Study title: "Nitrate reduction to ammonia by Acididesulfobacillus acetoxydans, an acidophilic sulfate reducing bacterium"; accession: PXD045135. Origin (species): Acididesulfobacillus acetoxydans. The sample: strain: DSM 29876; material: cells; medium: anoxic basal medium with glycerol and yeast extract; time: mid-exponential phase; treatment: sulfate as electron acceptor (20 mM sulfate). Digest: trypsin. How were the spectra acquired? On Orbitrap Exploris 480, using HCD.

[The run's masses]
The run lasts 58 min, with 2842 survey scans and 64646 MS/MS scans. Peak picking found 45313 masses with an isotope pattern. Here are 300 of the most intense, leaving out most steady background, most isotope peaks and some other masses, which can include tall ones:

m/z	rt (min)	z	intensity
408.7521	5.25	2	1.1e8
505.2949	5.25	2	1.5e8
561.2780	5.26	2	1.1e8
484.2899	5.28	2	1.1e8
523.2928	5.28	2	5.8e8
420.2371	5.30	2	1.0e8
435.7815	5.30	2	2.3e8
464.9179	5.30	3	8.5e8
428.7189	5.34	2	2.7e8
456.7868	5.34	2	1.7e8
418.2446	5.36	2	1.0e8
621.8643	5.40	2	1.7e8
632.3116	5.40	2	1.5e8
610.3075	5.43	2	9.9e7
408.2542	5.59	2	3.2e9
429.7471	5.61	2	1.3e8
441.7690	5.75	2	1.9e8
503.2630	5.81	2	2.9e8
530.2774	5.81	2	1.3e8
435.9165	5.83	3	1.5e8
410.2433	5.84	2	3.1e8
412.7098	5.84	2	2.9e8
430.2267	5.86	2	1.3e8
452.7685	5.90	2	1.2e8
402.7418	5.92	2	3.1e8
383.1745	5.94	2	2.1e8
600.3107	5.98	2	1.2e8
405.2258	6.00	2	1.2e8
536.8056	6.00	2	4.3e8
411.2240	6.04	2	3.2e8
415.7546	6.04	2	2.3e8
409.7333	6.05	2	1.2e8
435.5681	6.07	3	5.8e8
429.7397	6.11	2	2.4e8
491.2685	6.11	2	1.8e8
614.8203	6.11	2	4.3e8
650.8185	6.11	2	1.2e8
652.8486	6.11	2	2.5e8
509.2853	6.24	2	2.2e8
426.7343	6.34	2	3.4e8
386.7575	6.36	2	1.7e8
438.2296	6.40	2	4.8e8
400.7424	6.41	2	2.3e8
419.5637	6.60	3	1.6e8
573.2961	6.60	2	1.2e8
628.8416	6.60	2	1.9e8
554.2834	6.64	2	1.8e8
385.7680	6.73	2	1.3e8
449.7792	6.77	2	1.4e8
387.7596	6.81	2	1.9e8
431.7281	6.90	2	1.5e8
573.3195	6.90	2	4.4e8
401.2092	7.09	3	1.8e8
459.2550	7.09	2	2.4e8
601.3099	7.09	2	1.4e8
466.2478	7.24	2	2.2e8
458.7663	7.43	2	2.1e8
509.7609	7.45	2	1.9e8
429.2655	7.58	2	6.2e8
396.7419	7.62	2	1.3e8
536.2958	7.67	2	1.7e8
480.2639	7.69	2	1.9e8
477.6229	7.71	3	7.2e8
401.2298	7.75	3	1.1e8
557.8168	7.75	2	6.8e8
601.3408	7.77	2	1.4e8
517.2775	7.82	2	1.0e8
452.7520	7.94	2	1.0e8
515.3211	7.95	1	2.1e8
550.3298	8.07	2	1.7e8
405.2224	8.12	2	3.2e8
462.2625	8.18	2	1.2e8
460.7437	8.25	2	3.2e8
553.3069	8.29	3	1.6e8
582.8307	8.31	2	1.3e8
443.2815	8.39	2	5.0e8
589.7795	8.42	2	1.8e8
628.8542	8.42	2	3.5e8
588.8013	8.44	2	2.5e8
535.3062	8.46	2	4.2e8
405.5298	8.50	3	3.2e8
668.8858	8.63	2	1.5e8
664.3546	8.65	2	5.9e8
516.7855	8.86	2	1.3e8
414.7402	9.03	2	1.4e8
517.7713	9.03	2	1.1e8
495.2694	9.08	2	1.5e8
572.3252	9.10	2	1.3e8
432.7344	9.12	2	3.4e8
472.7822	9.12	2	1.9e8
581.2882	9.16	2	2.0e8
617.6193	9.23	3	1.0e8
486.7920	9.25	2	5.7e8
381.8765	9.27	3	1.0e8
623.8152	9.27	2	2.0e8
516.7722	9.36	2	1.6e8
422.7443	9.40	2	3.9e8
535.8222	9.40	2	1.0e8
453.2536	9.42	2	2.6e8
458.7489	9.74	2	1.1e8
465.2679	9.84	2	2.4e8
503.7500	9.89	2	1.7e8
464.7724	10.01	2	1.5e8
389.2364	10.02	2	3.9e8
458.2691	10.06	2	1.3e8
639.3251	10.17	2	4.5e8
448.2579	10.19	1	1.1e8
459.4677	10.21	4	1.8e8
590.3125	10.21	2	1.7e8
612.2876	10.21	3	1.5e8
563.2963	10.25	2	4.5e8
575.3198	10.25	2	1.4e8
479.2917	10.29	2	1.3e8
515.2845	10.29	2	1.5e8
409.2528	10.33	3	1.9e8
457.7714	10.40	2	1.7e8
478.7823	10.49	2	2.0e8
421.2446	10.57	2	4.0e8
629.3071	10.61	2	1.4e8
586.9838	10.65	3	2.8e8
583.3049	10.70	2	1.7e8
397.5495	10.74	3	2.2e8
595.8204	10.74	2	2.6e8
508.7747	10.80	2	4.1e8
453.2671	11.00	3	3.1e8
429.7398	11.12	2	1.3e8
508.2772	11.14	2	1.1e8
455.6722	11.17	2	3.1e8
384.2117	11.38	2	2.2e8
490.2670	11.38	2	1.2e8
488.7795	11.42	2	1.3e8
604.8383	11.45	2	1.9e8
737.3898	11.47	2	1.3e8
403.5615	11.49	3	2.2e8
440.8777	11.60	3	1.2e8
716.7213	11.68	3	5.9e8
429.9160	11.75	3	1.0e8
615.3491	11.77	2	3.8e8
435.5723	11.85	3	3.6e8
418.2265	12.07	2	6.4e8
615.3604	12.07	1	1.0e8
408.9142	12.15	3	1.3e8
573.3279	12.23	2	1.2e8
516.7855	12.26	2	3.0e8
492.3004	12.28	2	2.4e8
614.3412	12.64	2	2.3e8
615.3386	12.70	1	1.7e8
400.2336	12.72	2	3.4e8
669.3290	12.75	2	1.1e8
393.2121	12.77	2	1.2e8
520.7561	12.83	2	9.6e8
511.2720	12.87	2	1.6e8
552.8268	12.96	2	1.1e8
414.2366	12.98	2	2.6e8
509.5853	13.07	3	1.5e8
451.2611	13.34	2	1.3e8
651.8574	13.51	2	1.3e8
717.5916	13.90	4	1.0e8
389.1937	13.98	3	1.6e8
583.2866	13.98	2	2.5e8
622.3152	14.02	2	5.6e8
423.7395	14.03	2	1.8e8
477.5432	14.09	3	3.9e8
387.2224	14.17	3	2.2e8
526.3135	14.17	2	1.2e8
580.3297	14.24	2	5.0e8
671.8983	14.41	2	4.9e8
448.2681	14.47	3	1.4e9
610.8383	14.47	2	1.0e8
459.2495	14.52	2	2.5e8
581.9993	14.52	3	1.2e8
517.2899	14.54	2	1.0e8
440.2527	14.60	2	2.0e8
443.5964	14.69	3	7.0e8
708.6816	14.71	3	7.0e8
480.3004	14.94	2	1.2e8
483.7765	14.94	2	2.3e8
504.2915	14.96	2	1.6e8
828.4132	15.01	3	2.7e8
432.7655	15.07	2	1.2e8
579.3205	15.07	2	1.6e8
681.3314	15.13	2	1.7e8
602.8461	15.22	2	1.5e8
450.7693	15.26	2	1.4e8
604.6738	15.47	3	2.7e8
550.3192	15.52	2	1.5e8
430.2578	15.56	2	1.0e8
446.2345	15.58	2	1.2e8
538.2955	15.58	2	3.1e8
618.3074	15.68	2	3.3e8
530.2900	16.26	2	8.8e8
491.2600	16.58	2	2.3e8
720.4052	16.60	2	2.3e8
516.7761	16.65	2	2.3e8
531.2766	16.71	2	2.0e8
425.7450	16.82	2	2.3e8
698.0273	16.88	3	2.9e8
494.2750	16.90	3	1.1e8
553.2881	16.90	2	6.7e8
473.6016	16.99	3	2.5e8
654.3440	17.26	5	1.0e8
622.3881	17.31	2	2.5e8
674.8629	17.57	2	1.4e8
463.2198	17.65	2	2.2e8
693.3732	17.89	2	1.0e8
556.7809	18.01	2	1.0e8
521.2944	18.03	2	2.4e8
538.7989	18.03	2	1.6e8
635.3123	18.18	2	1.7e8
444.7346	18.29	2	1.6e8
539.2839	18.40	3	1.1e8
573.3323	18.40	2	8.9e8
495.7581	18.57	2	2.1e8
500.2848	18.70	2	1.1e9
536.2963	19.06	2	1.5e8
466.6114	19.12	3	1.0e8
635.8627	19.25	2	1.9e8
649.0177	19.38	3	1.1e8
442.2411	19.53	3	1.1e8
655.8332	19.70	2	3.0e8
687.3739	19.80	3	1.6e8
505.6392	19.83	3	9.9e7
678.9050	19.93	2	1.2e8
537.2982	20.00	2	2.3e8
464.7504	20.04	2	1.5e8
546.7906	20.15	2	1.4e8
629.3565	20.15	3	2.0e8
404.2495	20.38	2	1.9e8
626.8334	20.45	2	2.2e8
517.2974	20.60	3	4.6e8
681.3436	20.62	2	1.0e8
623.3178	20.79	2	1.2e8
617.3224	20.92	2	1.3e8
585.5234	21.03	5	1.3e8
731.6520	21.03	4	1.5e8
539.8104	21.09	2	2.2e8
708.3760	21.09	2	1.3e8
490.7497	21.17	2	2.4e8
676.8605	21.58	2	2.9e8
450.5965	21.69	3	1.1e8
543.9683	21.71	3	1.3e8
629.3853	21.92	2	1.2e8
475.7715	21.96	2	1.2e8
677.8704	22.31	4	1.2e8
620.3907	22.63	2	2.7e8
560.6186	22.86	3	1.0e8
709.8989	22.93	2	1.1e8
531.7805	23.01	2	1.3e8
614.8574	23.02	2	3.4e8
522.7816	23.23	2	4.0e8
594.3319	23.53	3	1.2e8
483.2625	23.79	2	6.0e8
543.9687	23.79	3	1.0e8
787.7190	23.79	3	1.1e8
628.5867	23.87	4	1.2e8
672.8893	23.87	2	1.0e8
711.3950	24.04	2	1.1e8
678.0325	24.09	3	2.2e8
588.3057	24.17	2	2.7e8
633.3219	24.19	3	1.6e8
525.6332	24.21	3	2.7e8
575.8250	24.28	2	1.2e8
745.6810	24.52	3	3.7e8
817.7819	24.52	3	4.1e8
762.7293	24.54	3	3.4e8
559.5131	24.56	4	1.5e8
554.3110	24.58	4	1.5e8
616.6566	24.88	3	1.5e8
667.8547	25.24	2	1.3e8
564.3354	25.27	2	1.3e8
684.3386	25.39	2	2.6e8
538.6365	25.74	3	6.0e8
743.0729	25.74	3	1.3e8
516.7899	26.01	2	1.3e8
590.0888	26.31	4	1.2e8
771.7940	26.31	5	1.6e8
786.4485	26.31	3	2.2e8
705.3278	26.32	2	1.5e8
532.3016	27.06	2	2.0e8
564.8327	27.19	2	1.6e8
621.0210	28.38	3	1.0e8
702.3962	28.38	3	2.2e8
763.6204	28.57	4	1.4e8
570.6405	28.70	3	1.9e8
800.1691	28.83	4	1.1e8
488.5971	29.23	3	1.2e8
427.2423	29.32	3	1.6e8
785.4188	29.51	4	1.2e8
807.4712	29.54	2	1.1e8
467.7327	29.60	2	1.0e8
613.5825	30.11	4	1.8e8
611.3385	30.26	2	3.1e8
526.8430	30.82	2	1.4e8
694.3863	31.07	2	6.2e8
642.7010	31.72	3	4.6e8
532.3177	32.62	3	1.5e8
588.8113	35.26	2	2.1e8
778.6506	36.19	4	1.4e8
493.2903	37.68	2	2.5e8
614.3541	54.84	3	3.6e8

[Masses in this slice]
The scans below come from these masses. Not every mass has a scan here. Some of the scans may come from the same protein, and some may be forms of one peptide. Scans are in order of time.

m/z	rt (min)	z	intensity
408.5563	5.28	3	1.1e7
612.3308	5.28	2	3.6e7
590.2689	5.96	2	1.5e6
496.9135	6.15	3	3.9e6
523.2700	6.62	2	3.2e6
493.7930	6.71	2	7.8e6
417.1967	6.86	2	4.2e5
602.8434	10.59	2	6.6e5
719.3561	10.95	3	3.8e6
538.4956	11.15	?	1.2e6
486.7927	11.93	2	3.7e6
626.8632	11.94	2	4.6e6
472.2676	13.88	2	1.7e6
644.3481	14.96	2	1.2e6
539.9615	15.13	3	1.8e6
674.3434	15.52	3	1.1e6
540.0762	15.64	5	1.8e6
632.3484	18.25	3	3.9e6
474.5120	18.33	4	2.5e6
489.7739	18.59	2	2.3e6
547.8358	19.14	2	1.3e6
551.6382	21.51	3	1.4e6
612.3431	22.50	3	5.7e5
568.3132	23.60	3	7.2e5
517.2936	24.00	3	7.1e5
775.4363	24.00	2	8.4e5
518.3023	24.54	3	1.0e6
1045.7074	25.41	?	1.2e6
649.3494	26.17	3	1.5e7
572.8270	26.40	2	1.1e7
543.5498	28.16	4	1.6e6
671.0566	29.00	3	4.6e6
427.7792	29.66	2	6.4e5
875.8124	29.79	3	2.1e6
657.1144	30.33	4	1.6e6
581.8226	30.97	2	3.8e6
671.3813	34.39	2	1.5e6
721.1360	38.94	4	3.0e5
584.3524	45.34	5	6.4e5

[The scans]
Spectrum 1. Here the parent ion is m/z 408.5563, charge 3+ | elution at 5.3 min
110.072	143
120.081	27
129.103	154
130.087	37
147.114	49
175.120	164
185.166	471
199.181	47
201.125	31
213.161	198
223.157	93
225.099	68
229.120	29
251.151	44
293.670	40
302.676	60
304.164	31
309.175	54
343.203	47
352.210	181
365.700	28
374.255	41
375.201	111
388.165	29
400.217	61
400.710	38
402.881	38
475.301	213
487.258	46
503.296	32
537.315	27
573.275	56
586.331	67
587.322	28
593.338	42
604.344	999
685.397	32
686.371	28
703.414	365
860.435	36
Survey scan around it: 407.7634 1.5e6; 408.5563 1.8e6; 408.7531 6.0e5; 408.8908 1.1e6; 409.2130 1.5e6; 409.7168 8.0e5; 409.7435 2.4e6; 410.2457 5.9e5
Matched peaks:
110.072: imm(H)
175.120: y1
223.157: a2
251.151: b2
304.164: y2
309.175: y5²⁺
375.201: y3
402.881: precursor-NH3³⁺
487.258: y8²⁺
503.296: y4
860.435: y7
Likeliest peptide: HILENNKAER (99%)
From: Sporulation transcriptional regulator SpoIIID (DEACI_0347, A0A8S0X326)
Likely also present: IVETAKR, 2+, precursor 408.75. Ions: b2 213.161, y3 374.255, y4 475.301, y5 604.344, y6 703.414

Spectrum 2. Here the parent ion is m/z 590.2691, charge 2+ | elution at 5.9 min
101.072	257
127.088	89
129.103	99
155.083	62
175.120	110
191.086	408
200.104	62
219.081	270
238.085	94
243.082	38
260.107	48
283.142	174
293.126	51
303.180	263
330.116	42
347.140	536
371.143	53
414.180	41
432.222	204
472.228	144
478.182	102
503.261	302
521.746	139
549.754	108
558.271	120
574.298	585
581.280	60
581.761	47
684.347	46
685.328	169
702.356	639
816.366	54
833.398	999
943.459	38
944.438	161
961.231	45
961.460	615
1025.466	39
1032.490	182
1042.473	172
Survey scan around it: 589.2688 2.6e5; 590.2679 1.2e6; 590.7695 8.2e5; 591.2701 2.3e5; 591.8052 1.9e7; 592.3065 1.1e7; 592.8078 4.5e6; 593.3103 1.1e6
Matched peaks:
101.072: imm(Q)
155.083: b2-CH4SO
175.120: y1
191.086: a2
200.104: AQ internal
219.081: b2
260.107: QM internal
283.142: b3-CH4SO
303.180: y2
330.116: b3-NH3
347.140: b3
414.180: b4-CH4SO
432.222: y3
472.228: y8-H2O²⁺
478.182: b4
503.261: y4
558.271: precursor-CH4SO²⁺
574.298: y5
581.761: precursor-NH3²⁺
684.347: y6-H2O
685.328: y6-NH3
702.356: y6
816.366: y7-NH3
833.398: y7
944.438: y8-NH3
961.460: y8
1032.490: y9
Likeliest peptide: M[+15.9949]AQMQAAEQR (99%)
From: Ketoisovalerate oxidoreductase subunit VorB (DEACI_0621, A0A8S0Y1U5)

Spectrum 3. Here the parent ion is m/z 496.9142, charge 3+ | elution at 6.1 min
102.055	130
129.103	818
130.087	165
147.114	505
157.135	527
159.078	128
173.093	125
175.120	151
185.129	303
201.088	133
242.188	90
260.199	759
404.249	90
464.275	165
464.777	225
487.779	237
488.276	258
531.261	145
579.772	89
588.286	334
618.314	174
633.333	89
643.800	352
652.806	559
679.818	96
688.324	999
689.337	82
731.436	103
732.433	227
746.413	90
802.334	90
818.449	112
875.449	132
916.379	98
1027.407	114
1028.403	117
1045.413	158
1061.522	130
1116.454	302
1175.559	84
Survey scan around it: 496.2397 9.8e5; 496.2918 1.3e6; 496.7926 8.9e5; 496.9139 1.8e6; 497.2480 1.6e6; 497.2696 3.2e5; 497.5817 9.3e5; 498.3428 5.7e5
Matched peaks:
102.055: imm(E)
129.103: y1-H2O
130.087: y1-NH3
147.114: y1
157.135: a2
173.093: AE-CO internal
185.129: b2
201.088: AE internal
242.188: y2-H2O
260.199: y2
531.261: y9²⁺
579.772: y10-NH3²⁺
588.286: y10²⁺
618.314: y5
643.800: y11-H2O²⁺
652.806: y11²⁺
679.818: y12-NH3²⁺
688.324: y12²⁺
746.413: y6
875.449: y7
1061.522: y9
1175.559: y10
Likeliest peptide: LAENGEEKNEDIK (99%)
From: Endonuclease, Uma2 (Restriction endonuclease fold) (DEACI_0121, A0A8S0Y1I0)

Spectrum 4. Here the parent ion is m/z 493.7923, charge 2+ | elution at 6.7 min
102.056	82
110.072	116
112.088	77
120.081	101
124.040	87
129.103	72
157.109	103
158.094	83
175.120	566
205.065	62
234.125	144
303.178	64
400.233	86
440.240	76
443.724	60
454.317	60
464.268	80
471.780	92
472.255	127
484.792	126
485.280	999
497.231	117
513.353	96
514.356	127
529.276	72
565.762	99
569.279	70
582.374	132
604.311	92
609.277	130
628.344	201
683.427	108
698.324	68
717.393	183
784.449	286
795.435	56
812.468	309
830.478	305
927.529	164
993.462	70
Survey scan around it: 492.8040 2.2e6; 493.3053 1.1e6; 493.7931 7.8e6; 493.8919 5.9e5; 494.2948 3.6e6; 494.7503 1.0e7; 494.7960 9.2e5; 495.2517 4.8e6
Matched peaks:
102.056: imm(E)
112.088: imm(R-NH3)
157.109: y1-H2O
158.094: y1-NH3
175.120: y1
454.317: b4
484.792: precursor-H2O²⁺
485.280: precursor-NH3²⁺
582.374: b5
604.311: y5
683.427: b6
717.393: y6
795.435: b7-NH3
812.468: b7
830.478: y7
Likeliest peptide: RLLAQTER (99%)
From: Alanine-tRNA ligase (DEACI_2567, A0A8S0Y3H2)

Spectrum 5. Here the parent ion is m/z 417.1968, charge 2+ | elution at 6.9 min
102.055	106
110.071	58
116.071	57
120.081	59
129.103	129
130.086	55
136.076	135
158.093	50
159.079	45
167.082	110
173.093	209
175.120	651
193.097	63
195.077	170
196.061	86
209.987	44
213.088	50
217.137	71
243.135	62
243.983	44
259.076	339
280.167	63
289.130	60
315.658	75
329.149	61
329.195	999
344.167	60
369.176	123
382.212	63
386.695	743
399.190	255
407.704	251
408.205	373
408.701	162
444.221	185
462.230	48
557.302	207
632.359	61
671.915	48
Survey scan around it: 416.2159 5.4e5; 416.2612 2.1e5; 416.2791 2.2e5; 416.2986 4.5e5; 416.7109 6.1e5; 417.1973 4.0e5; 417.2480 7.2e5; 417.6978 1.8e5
Matched peaks:
102.055: a1
158.093: y1-NH3
175.120: y1
213.088: b2-CH4SO
259.076: b2-H2O
329.195: y3
344.167: y6-NH3²⁺
444.221: y4
557.302: y5
Likeliest peptide: EM[+15.9949]LDPGR (98%)
From: Cysteine synthase (DEACI_0293, A0A8S0X182)

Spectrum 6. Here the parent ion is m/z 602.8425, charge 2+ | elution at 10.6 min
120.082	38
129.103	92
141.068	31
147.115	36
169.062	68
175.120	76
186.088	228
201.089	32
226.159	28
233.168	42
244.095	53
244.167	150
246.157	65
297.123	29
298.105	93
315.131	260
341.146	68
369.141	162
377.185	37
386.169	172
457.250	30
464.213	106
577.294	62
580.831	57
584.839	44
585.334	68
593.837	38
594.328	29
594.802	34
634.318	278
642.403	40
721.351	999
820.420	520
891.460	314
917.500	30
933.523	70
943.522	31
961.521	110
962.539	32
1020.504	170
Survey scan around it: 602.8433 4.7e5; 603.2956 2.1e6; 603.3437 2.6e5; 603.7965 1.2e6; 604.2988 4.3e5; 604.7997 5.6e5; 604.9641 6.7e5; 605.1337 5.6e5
Matched peaks:
129.103: y1-H2O
147.115: y1
244.167: y2
593.837: precursor-H2O²⁺
594.328: precursor-NH3²⁺
642.403: b6
933.523: a9
961.521: b9
Likeliest peptide: TRTAIVMSTPK (90%)
From: AsnC-type helix-turn-helix domain protein (DEACI_1877, A0A8S0WNC4)

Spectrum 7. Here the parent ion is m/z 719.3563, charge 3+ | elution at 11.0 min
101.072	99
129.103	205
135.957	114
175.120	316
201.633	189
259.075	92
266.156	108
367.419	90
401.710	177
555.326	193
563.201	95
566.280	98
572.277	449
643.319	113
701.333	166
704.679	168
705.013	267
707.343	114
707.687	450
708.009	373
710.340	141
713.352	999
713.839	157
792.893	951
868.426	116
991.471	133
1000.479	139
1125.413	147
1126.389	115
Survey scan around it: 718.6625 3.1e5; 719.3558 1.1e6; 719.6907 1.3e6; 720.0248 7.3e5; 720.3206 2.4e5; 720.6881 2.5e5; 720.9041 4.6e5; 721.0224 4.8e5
Matched peaks:
101.072: a1
175.120: y1
201.633: y3²⁺
266.156: y4²⁺
401.710: y7²⁺
572.277: b5
643.319: y5-NH3
713.352: b14²⁺
792.893: y15²⁺
868.426: b8
991.471: b19²⁺
Likeliest peptide: QTARDPAQGTAQEAAEEARR (90%)
From: Exo-alpha-sialidase (DEACI_2063, A0A8S0Y4R9)

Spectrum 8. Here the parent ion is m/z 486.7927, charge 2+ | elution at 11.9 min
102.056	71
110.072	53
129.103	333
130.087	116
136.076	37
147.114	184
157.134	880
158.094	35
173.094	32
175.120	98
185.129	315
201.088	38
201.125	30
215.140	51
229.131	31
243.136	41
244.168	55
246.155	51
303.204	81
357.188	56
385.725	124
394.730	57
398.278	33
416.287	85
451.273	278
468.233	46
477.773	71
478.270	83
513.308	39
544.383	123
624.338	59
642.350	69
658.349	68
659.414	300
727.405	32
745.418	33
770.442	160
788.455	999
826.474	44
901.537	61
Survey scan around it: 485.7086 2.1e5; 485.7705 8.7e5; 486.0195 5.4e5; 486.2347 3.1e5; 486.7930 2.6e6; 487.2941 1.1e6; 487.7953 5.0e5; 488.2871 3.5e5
Matched peaks:
102.056: imm(E)
129.103: y1-H2O
130.087: y1-NH3
147.114: y1
157.134: a2
185.129: b2
215.140: LE-CO internal
243.136: LE internal
303.204: y3
385.725: y7-H2O²⁺
394.730: y7²⁺
398.278: y4-H2O
416.287: y4
451.273: y8²⁺
544.383: y5
659.414: y6
727.405: b7
770.442: y7-H2O
788.455: y7
826.474: b8
901.537: y8
Likeliest peptide: ALEDKLGVK (99%)
From: Transcription regulator HTH, LysR (DEACI_1906, A0A8S0WFQ0)

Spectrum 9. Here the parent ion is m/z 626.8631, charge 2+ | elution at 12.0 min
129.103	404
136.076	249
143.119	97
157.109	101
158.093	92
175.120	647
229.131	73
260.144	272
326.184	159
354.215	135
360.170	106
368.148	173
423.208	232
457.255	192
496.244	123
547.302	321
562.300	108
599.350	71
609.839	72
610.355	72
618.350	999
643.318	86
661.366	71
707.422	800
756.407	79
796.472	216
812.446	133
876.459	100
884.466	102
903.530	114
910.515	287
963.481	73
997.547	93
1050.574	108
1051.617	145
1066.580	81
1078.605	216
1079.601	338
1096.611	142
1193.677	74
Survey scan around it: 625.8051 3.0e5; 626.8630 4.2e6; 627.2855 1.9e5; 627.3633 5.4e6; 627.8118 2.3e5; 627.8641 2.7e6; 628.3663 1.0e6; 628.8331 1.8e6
Matched peaks:
157.109: y1-H2O
158.093: y1-NH3
175.120: y1
229.131: y2-NH3
326.184: y3-NH3
457.255: y4
618.350: precursor-NH3²⁺
643.318: y6
756.407: y7
796.472: b7
884.466: y8
910.515: b8
997.547: y9
1078.605: b10
1096.611: y10
Likeliest peptide: RVIQLGENPAR (99%)
From: Exo-alpha-sialidase (DEACI_2063, A0A8S0Y4R9)
Likely also present: GLYGRPPAPVAR, 2+, precursor 627.36. Ions: b5 547.302, y7 707.422, b8 812.446, b11 1079.601

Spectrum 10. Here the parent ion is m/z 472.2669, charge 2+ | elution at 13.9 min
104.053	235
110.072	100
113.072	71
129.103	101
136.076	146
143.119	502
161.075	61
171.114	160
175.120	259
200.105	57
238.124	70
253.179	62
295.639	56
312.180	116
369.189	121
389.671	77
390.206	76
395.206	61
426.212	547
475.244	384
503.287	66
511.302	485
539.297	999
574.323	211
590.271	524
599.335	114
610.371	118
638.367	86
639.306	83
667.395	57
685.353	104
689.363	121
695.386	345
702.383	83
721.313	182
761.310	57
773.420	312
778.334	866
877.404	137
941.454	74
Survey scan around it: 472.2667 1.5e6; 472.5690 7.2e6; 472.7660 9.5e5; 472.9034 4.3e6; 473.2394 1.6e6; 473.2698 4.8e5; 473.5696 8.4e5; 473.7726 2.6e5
Matched peaks:
129.103: y1-H2O
143.119: a2
171.114: b2
503.287: y4
574.323: y5
685.353: y6-NH3
702.383: y6
773.420: y7
Likeliest peptide: GIAQALNEK (99%)
From: Multifunctional fusion protein (aroK, A0A8S0WYP1)
Likely also present: RPDGIVGMDYHR, 3+, precursor 472.57. Ions: y1 175.120, y2 312.180, b3 369.189, b4 426.212, y3 475.244, b5 539.297, y4 590.271, b6 638.367, b7 695.386, y5 721.313, y6 778.334, y7 877.404, b9 941.454

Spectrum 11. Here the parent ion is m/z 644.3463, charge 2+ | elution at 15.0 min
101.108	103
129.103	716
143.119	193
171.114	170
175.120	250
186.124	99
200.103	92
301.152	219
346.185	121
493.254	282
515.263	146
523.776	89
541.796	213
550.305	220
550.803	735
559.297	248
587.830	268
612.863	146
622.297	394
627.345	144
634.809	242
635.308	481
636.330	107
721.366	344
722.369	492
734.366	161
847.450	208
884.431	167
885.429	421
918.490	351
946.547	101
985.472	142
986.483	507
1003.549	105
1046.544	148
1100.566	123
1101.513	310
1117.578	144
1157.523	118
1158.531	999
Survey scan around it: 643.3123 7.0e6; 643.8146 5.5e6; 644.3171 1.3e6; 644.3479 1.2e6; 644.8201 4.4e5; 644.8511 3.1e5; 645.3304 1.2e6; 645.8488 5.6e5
Against scan 10, the neutral mass is about 344.16 Da heavier. Recurring here: scan 10's b2. Moved by the same mass: scan 10's y4 to 847.450 (y7 here), y5 to 918.490 (y8 here), y6 to 1046.544 (y9 here), y7 to 1117.578 (y10 here).
Matched peaks:
101.108: imm(K)
143.119: a2
171.114: b2
175.120: y1
515.263: y9-NH3²⁺
523.776: y9²⁺
559.297: y10²⁺
734.366: y6
847.450: y7
918.490: y8
1046.544: y9
1100.566: y10-NH3
1117.578: y10
Likeliest peptide: GIAQALNEKGMR (99%)
From: Multifunctional fusion protein (aroK, A0A8S0WYP1)
Likely also present: KGDTYVEFGGGR, 2+, precursor 643.31. Ions: b2 186.124, b3 301.152, y4 346.185, y5 493.254, y6 622.297, y7 721.366, y8 884.431, y11 1157.523

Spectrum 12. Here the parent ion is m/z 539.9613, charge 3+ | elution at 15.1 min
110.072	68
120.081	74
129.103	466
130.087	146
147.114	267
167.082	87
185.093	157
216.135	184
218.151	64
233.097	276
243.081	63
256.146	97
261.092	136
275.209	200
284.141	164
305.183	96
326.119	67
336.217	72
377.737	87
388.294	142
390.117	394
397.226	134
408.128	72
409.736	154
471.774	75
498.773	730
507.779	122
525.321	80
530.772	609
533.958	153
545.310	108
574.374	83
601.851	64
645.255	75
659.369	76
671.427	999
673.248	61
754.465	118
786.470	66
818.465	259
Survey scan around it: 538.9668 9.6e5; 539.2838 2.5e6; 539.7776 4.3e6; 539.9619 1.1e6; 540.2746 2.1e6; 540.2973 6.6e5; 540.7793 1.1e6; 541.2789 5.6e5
Matched peaks:
110.072: imm(H)
120.081: imm(F)
129.103: y1-H2O
130.087: y1-NH3
147.114: y1
471.774: y9²⁺
533.958: precursor-H2O³⁺
545.310: y10²⁺
601.851: y11²⁺
659.369: y12²⁺
Likeliest peptide: QTADIFGVSKSTVHK (90%)
From: Sporulation transcriptional regulator SpoIIID (DEACI_0347, A0A8S0X326)
Likely also present: EMM[+15.9949]PWLKK, 2+, precursor 539.78. Ions: b2 261.092, y2 275.209, y3 388.294, b3 408.128, y4 574.374, y5 671.427, y6 818.465

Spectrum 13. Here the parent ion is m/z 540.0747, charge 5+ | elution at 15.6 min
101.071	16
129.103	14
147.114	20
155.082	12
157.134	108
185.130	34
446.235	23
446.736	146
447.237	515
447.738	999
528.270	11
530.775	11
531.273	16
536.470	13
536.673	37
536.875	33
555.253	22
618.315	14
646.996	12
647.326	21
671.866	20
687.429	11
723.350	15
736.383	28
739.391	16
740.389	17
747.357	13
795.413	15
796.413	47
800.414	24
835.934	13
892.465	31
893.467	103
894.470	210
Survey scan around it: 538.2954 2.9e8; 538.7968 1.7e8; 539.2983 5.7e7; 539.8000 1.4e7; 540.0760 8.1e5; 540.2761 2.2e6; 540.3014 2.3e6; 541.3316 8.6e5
Matched peaks:
101.071: a1
129.103: y1-H2O
147.114: y1
536.470: precursor-H2O⁵⁺
536.673: precursor-NH3⁵⁺
536.875: precursor-NH3⁵⁺+i
555.253: b5-NH3
671.866: y12²⁺
723.350: b7-NH3
736.383: y13²⁺
800.414: y14²⁺
835.934: y15²⁺
Likeliest peptide: QTARDPAQGTAQEAAEEARRESVPK (90%)
From: Exo-alpha-sialidase (DEACI_2063, A0A8S0Y4R9)

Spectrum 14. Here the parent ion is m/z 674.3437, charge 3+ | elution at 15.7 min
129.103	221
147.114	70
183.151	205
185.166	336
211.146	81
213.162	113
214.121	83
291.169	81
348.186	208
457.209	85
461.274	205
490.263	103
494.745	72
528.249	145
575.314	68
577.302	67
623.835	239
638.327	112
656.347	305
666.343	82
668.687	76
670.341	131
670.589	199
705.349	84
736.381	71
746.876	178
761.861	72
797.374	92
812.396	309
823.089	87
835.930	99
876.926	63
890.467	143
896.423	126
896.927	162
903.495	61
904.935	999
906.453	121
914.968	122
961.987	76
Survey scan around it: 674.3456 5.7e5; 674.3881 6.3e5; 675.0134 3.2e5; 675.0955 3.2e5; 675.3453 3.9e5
Matched peaks:
129.103: y1-H2O
147.114: y1
185.166: a2
213.162: b2
623.835: y11²⁺
746.876: y13²⁺
812.396: y14²⁺
896.423: y16-NH3²⁺
896.927: y16-NH3²⁺+i
904.935: y16²⁺
Likeliest peptide: VIGQMMDGYAARQPERAK (90%)
From: Exo-alpha-sialidase (DEACI_2063, A0A8S0Y4R9)

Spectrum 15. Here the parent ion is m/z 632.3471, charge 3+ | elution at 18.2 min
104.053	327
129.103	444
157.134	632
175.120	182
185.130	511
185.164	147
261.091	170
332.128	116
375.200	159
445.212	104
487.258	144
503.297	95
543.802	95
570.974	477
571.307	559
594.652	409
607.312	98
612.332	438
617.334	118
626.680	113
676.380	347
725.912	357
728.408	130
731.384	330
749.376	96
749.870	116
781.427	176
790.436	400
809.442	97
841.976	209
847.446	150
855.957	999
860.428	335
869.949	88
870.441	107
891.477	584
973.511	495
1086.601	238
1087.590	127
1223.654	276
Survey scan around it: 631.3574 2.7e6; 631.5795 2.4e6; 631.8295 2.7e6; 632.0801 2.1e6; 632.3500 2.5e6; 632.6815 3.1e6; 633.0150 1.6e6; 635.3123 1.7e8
Against scan 1, the neutral mass is about 671.37 Da heavier. Shared peaks include that scan's y1, y3, y4, y7 and y8²⁺.
Matched peaks:
104.053: imm(M)
157.134: a2
175.120: y1
185.130: b2
261.091: ME internal
332.128: AME internal
375.200: y3
445.212: b4
487.258: y8²⁺
503.297: y4
543.802: y9²⁺
570.974: y14³⁺
571.307: y14³⁺+i
594.652: y15³⁺
612.332: y10²⁺
617.334: y5
676.380: y11²⁺
725.912: y12²⁺
731.384: y6
781.427: y13-H2O²⁺
790.436: y13²⁺
809.442: b7
847.446: y14-NH3²⁺
855.957: y14²⁺
860.428: y7
891.477: y15²⁺
973.511: y8
1086.601: y9
1223.654: y10
Likeliest peptide: LAMEVKHILENNKAER (99%)
From: Sporulation transcriptional regulator SpoIIID (DEACI_0347, A0A8S0X326)

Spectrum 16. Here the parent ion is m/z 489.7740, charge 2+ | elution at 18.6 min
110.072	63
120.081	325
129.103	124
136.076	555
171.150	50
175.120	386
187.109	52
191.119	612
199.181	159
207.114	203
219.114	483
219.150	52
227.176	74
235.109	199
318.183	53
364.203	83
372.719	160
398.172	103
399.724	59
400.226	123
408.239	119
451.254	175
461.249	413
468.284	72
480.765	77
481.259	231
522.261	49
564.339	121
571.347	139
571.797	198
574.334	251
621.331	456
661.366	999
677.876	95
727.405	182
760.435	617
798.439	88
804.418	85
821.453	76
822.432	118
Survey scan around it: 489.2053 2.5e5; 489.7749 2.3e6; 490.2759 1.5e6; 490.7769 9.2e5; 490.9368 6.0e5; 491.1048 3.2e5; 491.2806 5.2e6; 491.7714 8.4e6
Matched peaks:
120.081: imm(F)
175.120: y1
187.109: VS internal
191.119: a2
219.114: b2
318.183: b3
461.249: y4
480.765: precursor-H2O²⁺
481.259: precursor-NH3²⁺
574.334: y5
661.366: y6
760.435: y7
Likeliest peptide: AFVSLGQTR (99%)
From: Exo-alpha-sialidase (DEACI_2063, A0A8S0Y4R9)

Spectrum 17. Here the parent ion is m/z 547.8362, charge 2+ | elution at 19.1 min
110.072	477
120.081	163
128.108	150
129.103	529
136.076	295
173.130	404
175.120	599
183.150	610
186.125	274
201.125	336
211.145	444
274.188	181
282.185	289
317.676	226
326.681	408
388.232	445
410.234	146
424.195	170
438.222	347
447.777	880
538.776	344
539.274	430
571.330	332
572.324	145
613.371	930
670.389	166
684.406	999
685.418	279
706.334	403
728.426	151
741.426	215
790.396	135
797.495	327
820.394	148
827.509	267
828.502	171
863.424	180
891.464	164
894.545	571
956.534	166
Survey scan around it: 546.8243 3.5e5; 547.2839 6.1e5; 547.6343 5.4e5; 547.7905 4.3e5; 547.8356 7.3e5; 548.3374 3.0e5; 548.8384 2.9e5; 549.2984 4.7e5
Matched peaks:
129.103: y1-H2O
173.130: a2
186.125: y2-H2O
201.125: b2
282.185: PLA internal
447.777: y9²⁺
613.371: y6
684.406: y7
797.495: y8
894.545: y9
Likeliest peptide: VTPLAPLQAGK (90%)
From: C-terminal-processing peptidase S41A (DEACI_0225, A0A8S0W684)

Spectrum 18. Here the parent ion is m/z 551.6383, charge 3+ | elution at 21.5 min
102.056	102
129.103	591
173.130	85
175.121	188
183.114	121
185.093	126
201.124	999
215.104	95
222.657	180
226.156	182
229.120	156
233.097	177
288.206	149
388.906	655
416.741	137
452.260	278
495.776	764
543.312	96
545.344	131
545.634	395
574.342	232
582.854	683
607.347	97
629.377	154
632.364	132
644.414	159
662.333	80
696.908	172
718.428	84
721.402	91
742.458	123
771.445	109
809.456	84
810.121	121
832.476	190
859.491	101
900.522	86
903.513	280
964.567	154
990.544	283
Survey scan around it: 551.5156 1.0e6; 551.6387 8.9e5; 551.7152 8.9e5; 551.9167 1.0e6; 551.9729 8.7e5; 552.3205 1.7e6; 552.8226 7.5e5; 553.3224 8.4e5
Matched peaks:
102.056: a1
175.121: y1
222.657: y3²⁺
233.097: a2
545.634: precursor-H2O³⁺
574.342: y10-NH3²⁺
582.854: y10²⁺
696.908: y12²⁺
Likeliest peptide: EMLDPGRIAPEIRR (90%)
From: Cysteine synthase (DEACI_0293, A0A8S0X182)

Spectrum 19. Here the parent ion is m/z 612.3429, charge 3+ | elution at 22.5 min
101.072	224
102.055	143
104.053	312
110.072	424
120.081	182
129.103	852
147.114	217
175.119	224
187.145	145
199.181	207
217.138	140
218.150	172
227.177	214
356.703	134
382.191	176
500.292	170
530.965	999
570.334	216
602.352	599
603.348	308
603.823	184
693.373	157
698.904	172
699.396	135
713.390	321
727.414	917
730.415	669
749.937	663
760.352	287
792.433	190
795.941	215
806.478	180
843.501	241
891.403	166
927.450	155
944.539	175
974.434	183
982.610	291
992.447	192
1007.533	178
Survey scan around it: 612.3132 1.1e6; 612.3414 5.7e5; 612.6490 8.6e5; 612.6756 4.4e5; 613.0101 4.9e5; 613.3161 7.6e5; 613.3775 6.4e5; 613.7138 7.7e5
Matched peaks:
102.055: imm(E)
104.053: imm(M)
110.072: imm(H)
175.119: y1
217.138: a2
382.191: b3
530.965: y15³⁺
570.334: y10²⁺
698.904: y13²⁺
727.414: y14²⁺
795.941: y15²⁺
Likeliest peptide: MLHGSAVPVEAVLARER (90%)
From: Alanine-tRNA ligase (DEACI_2567, A0A8S0Y3H2)
Likely also present: SKQSEAEMTLQAAELAK, 3+, precursor 612.31. Ions: y1 147.114, y2 218.150, y6 602.352, y7 730.415, b7 760.352, y8 843.501, y9 944.539

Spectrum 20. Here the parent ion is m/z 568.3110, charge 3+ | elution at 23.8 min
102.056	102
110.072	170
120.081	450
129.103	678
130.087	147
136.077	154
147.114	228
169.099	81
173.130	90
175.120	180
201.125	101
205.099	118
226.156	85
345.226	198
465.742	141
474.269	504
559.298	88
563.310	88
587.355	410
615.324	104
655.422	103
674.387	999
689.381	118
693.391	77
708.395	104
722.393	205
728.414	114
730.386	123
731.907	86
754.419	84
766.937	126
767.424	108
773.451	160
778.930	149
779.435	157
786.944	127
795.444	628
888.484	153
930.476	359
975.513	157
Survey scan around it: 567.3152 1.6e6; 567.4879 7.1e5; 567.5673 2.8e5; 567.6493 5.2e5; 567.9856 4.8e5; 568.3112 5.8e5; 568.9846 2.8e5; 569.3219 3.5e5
Matched peaks:
102.056: imm(E)
120.081: imm(F)
169.099: PA internal
173.130: LS-CO internal
175.120: y1
201.125: LS internal
205.099: b2
226.156: KP internal
345.226: y3
465.742: b9²⁺
474.269: y4
587.355: y5
615.324: b6
674.387: y6
728.414: b7
773.451: y7
888.484: y8
930.476: b9
975.513: y9
Likeliest peptide: FGNKPALSDVSLEVAR (99%)
From: ABC transporter (DEACI_1011, A0A8S0W245)

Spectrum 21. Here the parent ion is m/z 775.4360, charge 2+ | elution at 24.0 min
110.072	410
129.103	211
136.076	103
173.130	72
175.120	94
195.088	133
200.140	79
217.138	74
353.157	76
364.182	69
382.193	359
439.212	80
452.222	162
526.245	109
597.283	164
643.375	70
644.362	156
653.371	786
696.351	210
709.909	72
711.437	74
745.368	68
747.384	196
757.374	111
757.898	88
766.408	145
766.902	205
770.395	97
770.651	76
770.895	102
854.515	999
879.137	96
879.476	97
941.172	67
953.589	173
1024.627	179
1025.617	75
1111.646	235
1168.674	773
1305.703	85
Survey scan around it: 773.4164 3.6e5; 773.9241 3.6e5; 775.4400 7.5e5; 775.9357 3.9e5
Relative to scan 19, the neutral mass is about 285.15 Da lighter. The peaks in common include scan 19's b3 and y1. Shifted by that mass, divided by the ion's charge: scan 19's y15²⁺ to 653.371 (y13²⁺ here).
Matched peaks:
110.072: imm(H)
175.120: y1
195.088: HG internal
217.138: a2
353.157: HGSA internal
364.182: b3-H2O
382.193: b3
439.212: b4
526.245: b5
597.283: b6
644.362: y13-H2O²⁺
653.371: y13²⁺
696.351: b7
709.909: y14²⁺
854.515: y8
953.589: y9
1024.627: y10
1111.646: y11
1168.674: y12
Likeliest peptide: MLHGSAVPVEAVLAR (99%)
From: Alanine-tRNA ligase (DEACI_2567, A0A8S0Y3H2)

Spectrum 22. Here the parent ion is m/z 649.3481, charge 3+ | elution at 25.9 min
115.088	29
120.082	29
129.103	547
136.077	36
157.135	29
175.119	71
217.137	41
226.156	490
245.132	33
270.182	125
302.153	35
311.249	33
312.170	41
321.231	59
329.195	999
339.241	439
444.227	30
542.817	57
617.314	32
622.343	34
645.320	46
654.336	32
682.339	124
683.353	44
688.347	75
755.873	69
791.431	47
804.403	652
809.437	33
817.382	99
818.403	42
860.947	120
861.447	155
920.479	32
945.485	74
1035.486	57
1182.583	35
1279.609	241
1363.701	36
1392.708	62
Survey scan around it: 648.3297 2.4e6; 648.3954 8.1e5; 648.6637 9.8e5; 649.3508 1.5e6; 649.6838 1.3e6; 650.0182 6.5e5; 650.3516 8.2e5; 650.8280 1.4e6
Against scan 5, this peptide measures about 1112.64 Da heavier. The peaks in common include that scan's y1, y3 and y4.
Matched peaks:
120.082: imm(F)
136.077: imm(Y)
175.119: y1
217.137: PF-CO internal
226.156: b2
245.132: PF internal
302.153: PFG internal
311.249: a3
312.170: y3-NH3
321.231: b3-H2O
329.195: y3
339.241: b3
444.227: y4
645.320: y11-NH3²⁺
682.339: y12²⁺
688.347: y6
755.873: y13²⁺
804.403: y14²⁺
817.382: y7
860.947: y15²⁺
861.447: y15²⁺+i
945.485: y8
Likeliest peptide: PKIPFGPTYKEMLDPGR (99%)
From: Cysteine synthase (DEACI_0293, A0A8S0X182)

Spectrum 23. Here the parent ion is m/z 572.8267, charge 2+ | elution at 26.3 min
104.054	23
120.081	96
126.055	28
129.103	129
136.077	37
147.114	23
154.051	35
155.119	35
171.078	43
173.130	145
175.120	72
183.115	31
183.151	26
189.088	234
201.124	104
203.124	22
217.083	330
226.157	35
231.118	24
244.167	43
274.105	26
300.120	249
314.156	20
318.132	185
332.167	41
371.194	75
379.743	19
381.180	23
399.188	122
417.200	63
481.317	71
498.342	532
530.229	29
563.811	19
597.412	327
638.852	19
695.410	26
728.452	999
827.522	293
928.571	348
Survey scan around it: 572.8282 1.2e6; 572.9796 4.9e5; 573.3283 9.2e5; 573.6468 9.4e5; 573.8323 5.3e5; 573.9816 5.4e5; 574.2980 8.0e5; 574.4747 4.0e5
Matched peaks:
104.054: imm(M)
173.130: TV-CO internal
175.120: y1
183.115: TV-H2O internal
189.088: a2
201.124: TV internal
203.124: VM-CO internal
217.083: b2
231.118: VM internal
300.120: b3-H2O
314.156: TVM-H2O internal
318.132: b3
332.167: TVM internal
399.188: b4-H2O
417.200: b4
481.317: y4-NH3
498.342: y4
530.229: b5-H2O
597.412: y5
728.452: y6
827.522: y7
928.571: y8
Likeliest peptide: SETVMVPIIR (99%)
From: Sulfur carrier protein FdhD (fdhD, A0A8S0W2J8)

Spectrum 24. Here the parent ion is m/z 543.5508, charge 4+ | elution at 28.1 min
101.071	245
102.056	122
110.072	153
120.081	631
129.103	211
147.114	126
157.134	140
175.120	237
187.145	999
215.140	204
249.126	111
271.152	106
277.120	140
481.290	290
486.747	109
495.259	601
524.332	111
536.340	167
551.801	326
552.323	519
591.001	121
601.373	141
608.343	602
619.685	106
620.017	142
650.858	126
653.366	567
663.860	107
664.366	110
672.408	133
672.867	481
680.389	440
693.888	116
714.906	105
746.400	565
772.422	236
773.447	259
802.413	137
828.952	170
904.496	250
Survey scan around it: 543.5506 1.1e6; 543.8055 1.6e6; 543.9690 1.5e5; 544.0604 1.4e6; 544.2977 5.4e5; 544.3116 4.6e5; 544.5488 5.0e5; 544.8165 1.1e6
Matched peaks:
101.071: imm(Q)
102.056: imm(E)
110.072: imm(H)
120.081: imm(F)
175.120: y1
249.126: FE-CO internal
271.152: b2
277.120: FE internal
481.290: b4
486.747: y7-NH3²⁺
495.259: y7²⁺
524.332: a5
551.801: y8²⁺
552.323: b5
608.343: y9²⁺
663.860: y10-H2O²⁺
664.366: y10-H2O²⁺+i
672.867: y10²⁺
680.389: b6
746.400: y11²⁺
Likeliest peptide: NRPLAQFELLPNYRFHR (99%)
From: Cysteine synthase (DEACI_0293, A0A8S0X182)

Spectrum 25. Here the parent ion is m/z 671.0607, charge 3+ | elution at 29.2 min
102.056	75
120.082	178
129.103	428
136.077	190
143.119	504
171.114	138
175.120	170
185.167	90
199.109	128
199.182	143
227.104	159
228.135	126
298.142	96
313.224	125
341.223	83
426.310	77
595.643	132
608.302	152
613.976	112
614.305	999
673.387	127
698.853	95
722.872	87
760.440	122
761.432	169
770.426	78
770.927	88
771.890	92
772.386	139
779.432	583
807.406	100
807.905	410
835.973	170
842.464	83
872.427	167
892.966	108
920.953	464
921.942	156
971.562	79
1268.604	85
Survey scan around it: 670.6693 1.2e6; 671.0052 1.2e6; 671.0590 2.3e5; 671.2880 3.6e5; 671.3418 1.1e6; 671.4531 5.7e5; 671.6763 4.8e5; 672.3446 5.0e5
Matched peaks:
102.056: imm(E)
136.077: imm(Y)
143.119: a2
171.114: b2
175.120: y1
228.135: b3
313.224: a4
341.223: b4
673.387: y11²⁺
770.426: y13-H2O²⁺
770.927: y13-NH3²⁺
779.432: y13²⁺
835.973: y14²⁺
971.562: y7-H2O
Likeliest peptide: GLGLLPDSGLVLRPEYRR (90%)
From: Hydrogenase expression/formation protein HypD (DEACI_0829, A0A8S0XVB3)

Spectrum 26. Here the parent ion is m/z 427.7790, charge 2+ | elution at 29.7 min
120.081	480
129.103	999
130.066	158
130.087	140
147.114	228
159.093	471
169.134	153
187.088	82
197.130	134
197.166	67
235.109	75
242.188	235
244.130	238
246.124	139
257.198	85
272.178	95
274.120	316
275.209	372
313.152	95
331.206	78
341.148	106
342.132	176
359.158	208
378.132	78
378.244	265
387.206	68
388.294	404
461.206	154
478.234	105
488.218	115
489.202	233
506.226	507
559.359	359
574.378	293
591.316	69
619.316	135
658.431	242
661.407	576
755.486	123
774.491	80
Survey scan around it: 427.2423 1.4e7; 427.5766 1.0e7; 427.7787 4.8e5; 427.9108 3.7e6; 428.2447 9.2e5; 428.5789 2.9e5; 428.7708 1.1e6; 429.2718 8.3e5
Matched peaks:
129.103: y1-H2O
130.087: y1-NH3
147.114: y1
159.093: imm(W)
169.134: a2
197.130: b2
378.244: y6²⁺
658.431: y5
755.486: y6
Likeliest peptide: VPLWLVK (45%)
From: Alanine-tRNA ligase (DEACI_2567, A0A8S0Y3H2), if the peptide is right
Likely also present: KDDFLSWLKK, 3+, precursor 427.24. Ions: b2 244.130, y2 275.209, b3 359.158, y3 388.294, b4 506.226, y4 574.378, b5 619.316, y5 661.407, y6 774.491

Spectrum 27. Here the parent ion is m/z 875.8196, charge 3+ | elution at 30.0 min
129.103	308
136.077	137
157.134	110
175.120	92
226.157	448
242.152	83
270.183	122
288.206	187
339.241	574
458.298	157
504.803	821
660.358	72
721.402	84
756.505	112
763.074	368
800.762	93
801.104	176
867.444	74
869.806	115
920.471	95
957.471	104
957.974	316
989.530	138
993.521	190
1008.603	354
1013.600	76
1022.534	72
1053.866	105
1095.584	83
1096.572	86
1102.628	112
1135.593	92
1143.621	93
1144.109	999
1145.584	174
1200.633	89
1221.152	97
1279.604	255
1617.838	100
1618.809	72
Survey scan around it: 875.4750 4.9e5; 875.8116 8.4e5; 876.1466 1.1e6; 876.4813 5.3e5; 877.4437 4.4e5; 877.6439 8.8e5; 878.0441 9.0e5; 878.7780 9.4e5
Compared with scan 22, the neutral mass is about 679.41 Da heavier. Recurring here: that scan's b2, b3 and y1. Shifted by that mass, divided by the ion's charge: that scan's y3 to 1008.603 (y9 here), y13²⁺ to 1095.584 (y19²⁺ here), y14²⁺ to 1144.109 (y20²⁺ here), y15²⁺ to 1200.633 (y21²⁺ here).
Matched peaks:
136.077: imm(Y)
175.120: y1
226.157: b2
288.206: y2
339.241: b3
504.803: y9²⁺
763.074: y20³⁺
869.806: precursor-H2O³⁺
993.521: y17²⁺
1008.603: y9
1095.584: y19²⁺
1096.572: b20-NH3²⁺
1135.593: y20-NH3²⁺
1144.109: y20²⁺
1200.633: y21²⁺
1617.838: b14
Likeliest peptide: PKIPFGPTYKEMLDPGRIAPEIR (90%)
From: Cysteine synthase (DEACI_0293, A0A8S0X182)

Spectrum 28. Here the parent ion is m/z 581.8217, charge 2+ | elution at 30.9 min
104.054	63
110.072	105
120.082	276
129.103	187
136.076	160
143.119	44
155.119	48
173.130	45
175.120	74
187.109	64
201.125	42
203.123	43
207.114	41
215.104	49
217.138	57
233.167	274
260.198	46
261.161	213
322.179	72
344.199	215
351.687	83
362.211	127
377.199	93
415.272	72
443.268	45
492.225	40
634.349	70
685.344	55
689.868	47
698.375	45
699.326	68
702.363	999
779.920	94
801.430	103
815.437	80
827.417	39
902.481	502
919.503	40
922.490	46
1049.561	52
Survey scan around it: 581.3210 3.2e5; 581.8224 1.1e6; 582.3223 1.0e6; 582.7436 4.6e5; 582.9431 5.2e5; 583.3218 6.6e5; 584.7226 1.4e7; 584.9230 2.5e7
Matched peaks:
104.054: imm(M)
120.082: imm(F)
173.130: TV-CO internal
175.120: y1
201.125: TV internal
233.167: a2
261.161: b2
344.199: b3-H2O
351.687: y6²⁺
362.211: b3
377.199: y3
443.268: b4-H2O
492.225: y4
685.344: y6-NH3
702.363: y6
801.430: y7
902.481: y8
1049.561: y9
Likeliest peptide: IFTVPLDMAR (99%)
From: C-terminal-processing peptidase S41A (DEACI_0225, A0A8S0W684)

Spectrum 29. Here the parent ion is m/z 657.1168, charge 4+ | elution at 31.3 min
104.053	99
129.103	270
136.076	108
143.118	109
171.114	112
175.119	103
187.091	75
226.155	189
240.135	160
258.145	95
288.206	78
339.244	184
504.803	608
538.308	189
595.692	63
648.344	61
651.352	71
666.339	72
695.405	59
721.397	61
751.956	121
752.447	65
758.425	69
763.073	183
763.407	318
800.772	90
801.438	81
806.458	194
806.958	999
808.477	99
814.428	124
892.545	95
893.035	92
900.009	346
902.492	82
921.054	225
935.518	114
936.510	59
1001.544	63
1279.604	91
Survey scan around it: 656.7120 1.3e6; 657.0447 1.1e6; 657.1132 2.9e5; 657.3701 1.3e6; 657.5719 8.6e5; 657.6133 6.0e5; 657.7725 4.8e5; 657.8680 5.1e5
The same neutral mass as scan 27, at another charge. Shared peaks include scan 27's b2, b3, y1, y2, y9²⁺ and y20³⁺.
Matched peaks:
104.053: imm(M)
136.076: imm(Y)
175.119: y1
226.155: b2
288.206: y2
339.244: b3
504.803: y9²⁺
763.073: y20³⁺
763.407: y20³⁺+i
800.772: y21³⁺
936.510: y16-NH3²⁺
1001.544: b9
Likeliest peptide: PKIPFGPTYKEMLDPGRIAPEIR (90%)
From: Cysteine synthase (DEACI_0293, A0A8S0X182)

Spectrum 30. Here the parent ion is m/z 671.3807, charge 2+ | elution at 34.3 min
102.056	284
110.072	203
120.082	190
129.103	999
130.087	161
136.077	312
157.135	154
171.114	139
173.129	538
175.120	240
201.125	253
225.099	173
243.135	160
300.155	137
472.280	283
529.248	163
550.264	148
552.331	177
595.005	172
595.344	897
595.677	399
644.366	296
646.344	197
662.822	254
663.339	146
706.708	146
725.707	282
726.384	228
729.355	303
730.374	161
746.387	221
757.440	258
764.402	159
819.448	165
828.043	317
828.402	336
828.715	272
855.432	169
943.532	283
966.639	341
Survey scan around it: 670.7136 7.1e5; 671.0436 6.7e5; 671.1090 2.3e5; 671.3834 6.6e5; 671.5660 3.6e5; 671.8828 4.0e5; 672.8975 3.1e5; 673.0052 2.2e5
Matched peaks:
102.056: imm(E)
129.103: a2
130.087: y1-NH3
300.155: GLE internal
472.280: y4
644.366: y6
757.440: y7
943.532: y8
Likeliest peptide: VGLEWLTAPEVK (90%)
From: Bacterial extracellular solute-binding protein, family 5, conserved site (DEACI_0594, A0A8S0W1U8)

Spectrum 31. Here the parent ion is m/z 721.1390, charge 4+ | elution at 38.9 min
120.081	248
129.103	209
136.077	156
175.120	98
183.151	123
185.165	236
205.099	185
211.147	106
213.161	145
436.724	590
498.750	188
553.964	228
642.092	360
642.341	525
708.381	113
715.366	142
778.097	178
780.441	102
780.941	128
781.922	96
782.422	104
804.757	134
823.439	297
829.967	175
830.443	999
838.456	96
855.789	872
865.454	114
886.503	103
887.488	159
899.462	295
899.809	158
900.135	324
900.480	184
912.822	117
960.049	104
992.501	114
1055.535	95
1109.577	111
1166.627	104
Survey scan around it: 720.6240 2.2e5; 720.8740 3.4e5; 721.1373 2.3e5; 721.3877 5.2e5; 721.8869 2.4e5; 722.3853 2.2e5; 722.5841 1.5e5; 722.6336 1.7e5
Matched peaks:
120.081: imm(F)
175.120: y1
498.750: b9²⁺
553.964: y15³⁺
642.341: y12-H2O²⁺
708.381: y13²⁺
715.366: b6
781.922: y14²⁺
782.422: b14-NH3²⁺
830.443: y15²⁺
899.462: b8
1109.577: b10
Likeliest peptide: PFNRAEPSPLLPFNDDLALGRAMLAR (90%)
From: Hydrogenase expression/formation protein HypD (DEACI_0829, A0A8S0XVB3)

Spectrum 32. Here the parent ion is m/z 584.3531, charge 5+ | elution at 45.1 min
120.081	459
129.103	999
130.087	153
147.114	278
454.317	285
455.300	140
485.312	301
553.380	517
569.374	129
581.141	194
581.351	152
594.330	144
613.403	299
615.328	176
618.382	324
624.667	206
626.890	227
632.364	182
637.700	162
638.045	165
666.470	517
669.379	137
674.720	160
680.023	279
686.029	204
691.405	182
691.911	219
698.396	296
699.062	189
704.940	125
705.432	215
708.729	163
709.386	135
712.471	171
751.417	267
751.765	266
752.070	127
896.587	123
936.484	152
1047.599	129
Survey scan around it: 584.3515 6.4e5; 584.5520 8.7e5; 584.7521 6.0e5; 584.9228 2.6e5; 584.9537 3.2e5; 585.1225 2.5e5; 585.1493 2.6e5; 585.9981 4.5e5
Matched peaks: none made
Likeliest peptide: unassigned

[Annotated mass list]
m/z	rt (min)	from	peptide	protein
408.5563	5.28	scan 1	HILENNKAER	Sporulation transcriptional regulator SpoIIID (A0A8S0X326)
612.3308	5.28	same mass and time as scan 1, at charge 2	HILENNKAER	Sporulation transcriptional regulator SpoIIID (A0A8S0X326)
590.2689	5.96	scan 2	M[+15.9949]AQMQAAEQR	Ketoisovalerate oxidoreductase subunit VorB (A0A8S0Y1U5)
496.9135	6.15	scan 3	LAENGEEKNEDIK	Endonuclease, Uma2 (Restriction endonuclease fold) (A0A8S0Y1I0)
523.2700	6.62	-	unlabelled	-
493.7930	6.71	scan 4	RLLAQTER	Alanine-tRNA ligase (A0A8S0Y3H2)
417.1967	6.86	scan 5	EM[+15.9949]LDPGR	Cysteine synthase (A0A8S0X182)
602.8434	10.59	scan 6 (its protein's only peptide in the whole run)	TRTAIVMSTPK	AsnC-type helix-turn-helix domain protein (A0A8S0WNC4) (rests on one peptide)
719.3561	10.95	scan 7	QTARDPAQGTAQEAAEEARR	Exo-alpha-sialidase (A0A8S0Y4R9)
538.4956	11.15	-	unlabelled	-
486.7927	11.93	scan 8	ALEDKLGVK	Transcription regulator HTH, LysR (A0A8S0WFQ0)
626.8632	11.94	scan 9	RVIQLGENPAR	Exo-alpha-sialidase (A0A8S0Y4R9)
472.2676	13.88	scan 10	GIAQALNEK	aroK
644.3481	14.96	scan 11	GIAQALNEKGMR	aroK
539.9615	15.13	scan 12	QTADIFGVSKSTVHK	Sporulation transcriptional regulator SpoIIID (A0A8S0X326)
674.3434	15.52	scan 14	VIGQMMDGYAARQPERAK	Exo-alpha-sialidase (A0A8S0Y4R9)
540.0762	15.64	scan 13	QTARDPAQGTAQEAAEEARRESVPK	Exo-alpha-sialidase (A0A8S0Y4R9)
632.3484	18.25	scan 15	LAMEVKHILENNKAER	Sporulation transcriptional regulator SpoIIID (A0A8S0X326)
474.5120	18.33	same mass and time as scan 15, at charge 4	LAMEVKHILENNKAER	Sporulation transcriptional regulator SpoIIID (A0A8S0X326)
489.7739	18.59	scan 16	AFVSLGQTR	Exo-alpha-sialidase (A0A8S0Y4R9)
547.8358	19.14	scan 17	VTPLAPLQAGK	C-terminal-processing peptidase S41A (A0A8S0W684)
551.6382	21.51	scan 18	EMLDPGRIAPEIRR	Cysteine synthase (A0A8S0X182)
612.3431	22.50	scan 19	MLHGSAVPVEAVLARER	Alanine-tRNA ligase (A0A8S0Y3H2)
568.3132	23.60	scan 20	FGNKPALSDVSLEVAR	ABC transporter (A0A8S0W245)
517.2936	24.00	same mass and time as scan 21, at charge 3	MLHGSAVPVEAVLAR	Alanine-tRNA ligase (A0A8S0Y3H2)
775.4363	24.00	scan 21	MLHGSAVPVEAVLAR	Alanine-tRNA ligase (A0A8S0Y3H2)
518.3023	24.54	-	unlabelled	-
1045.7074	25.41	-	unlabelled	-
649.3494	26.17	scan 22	PKIPFGPTYKEMLDPGR	Cysteine synthase (A0A8S0X182)
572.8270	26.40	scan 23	SETVMVPIIR	fdhD
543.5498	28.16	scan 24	NRPLAQFELLPNYRFHR	Cysteine synthase (A0A8S0X182)
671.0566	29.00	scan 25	GLGLLPDSGLVLRPEYRR	Hydrogenase expression/formation protein HypD (A0A8S0XVB3)
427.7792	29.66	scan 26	VPLWLVK (only a guess)	Alanine-tRNA ligase (A0A8S0Y3H2), if the peptide is right
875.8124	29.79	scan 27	PKIPFGPTYKEMLDPGRIAPEIR	Cysteine synthase (A0A8S0X182)
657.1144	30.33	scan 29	PKIPFGPTYKEMLDPGRIAPEIR	Cysteine synthase (A0A8S0X182)
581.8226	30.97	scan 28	IFTVPLDMAR	C-terminal-processing peptidase S41A (A0A8S0W684)
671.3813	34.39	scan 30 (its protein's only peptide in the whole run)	VGLEWLTAPEVK	Bacterial extracellular solute-binding protein, family 5, conserved site (A0A8S0W1U8) (rests on one peptide)
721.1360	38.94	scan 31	PFNRAEPSPLLPFNDDLALGRAMLAR	Hydrogenase expression/formation protein HypD (A0A8S0XVB3)
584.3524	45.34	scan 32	unlabelled	-

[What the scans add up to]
- Scans 1, 12 and 15: 3 peptides of Sporulation transcriptional regulator SpoIIID (DEACI_0347, A0A8S0X326). These scans cover residues 25-39 and 52-67 of its 82 residues.
- Scans 4, 19 and 21: 3 peptides of Alanine-tRNA ligase (DEACI_2567, A0A8S0Y3H2). These scans cover residues 423-439 and 846-853 of its 859 residues. Scan 26 may belong here too.
- Scans 5, 18, 22, 24, 27 and 29: 5 peptides of Cysteine synthase (DEACI_0293, A0A8S0X182). These scans cover residues 2-25 and 178-194 of its 450 residues.
- Scans 7, 9, 13, 14 and 16: 5 peptides of Exo-alpha-sialidase (DEACI_2063, A0A8S0Y4R9). These scans cover residues 163-173, 255-281 and 358-382 of its 463 residues.
- Scans 10 and 11: 2 peptides of Multifunctional fusion protein (aroK, A0A8S0WYP1). These scans cover residues 133-144 of its 467 residues.
- Scans 17 and 28: 2 peptides of C-terminal-processing peptidase S41A (DEACI_0225, A0A8S0W684). These scans cover residues 478-487 and 592-602 of its 638 residues.
- Scans 25 and 31: 2 peptides of Hydrogenase expression/formation protein HypD (DEACI_0829, A0A8S0XVB3). These scans cover residues 2-27 and 291-308 of its 378 residues.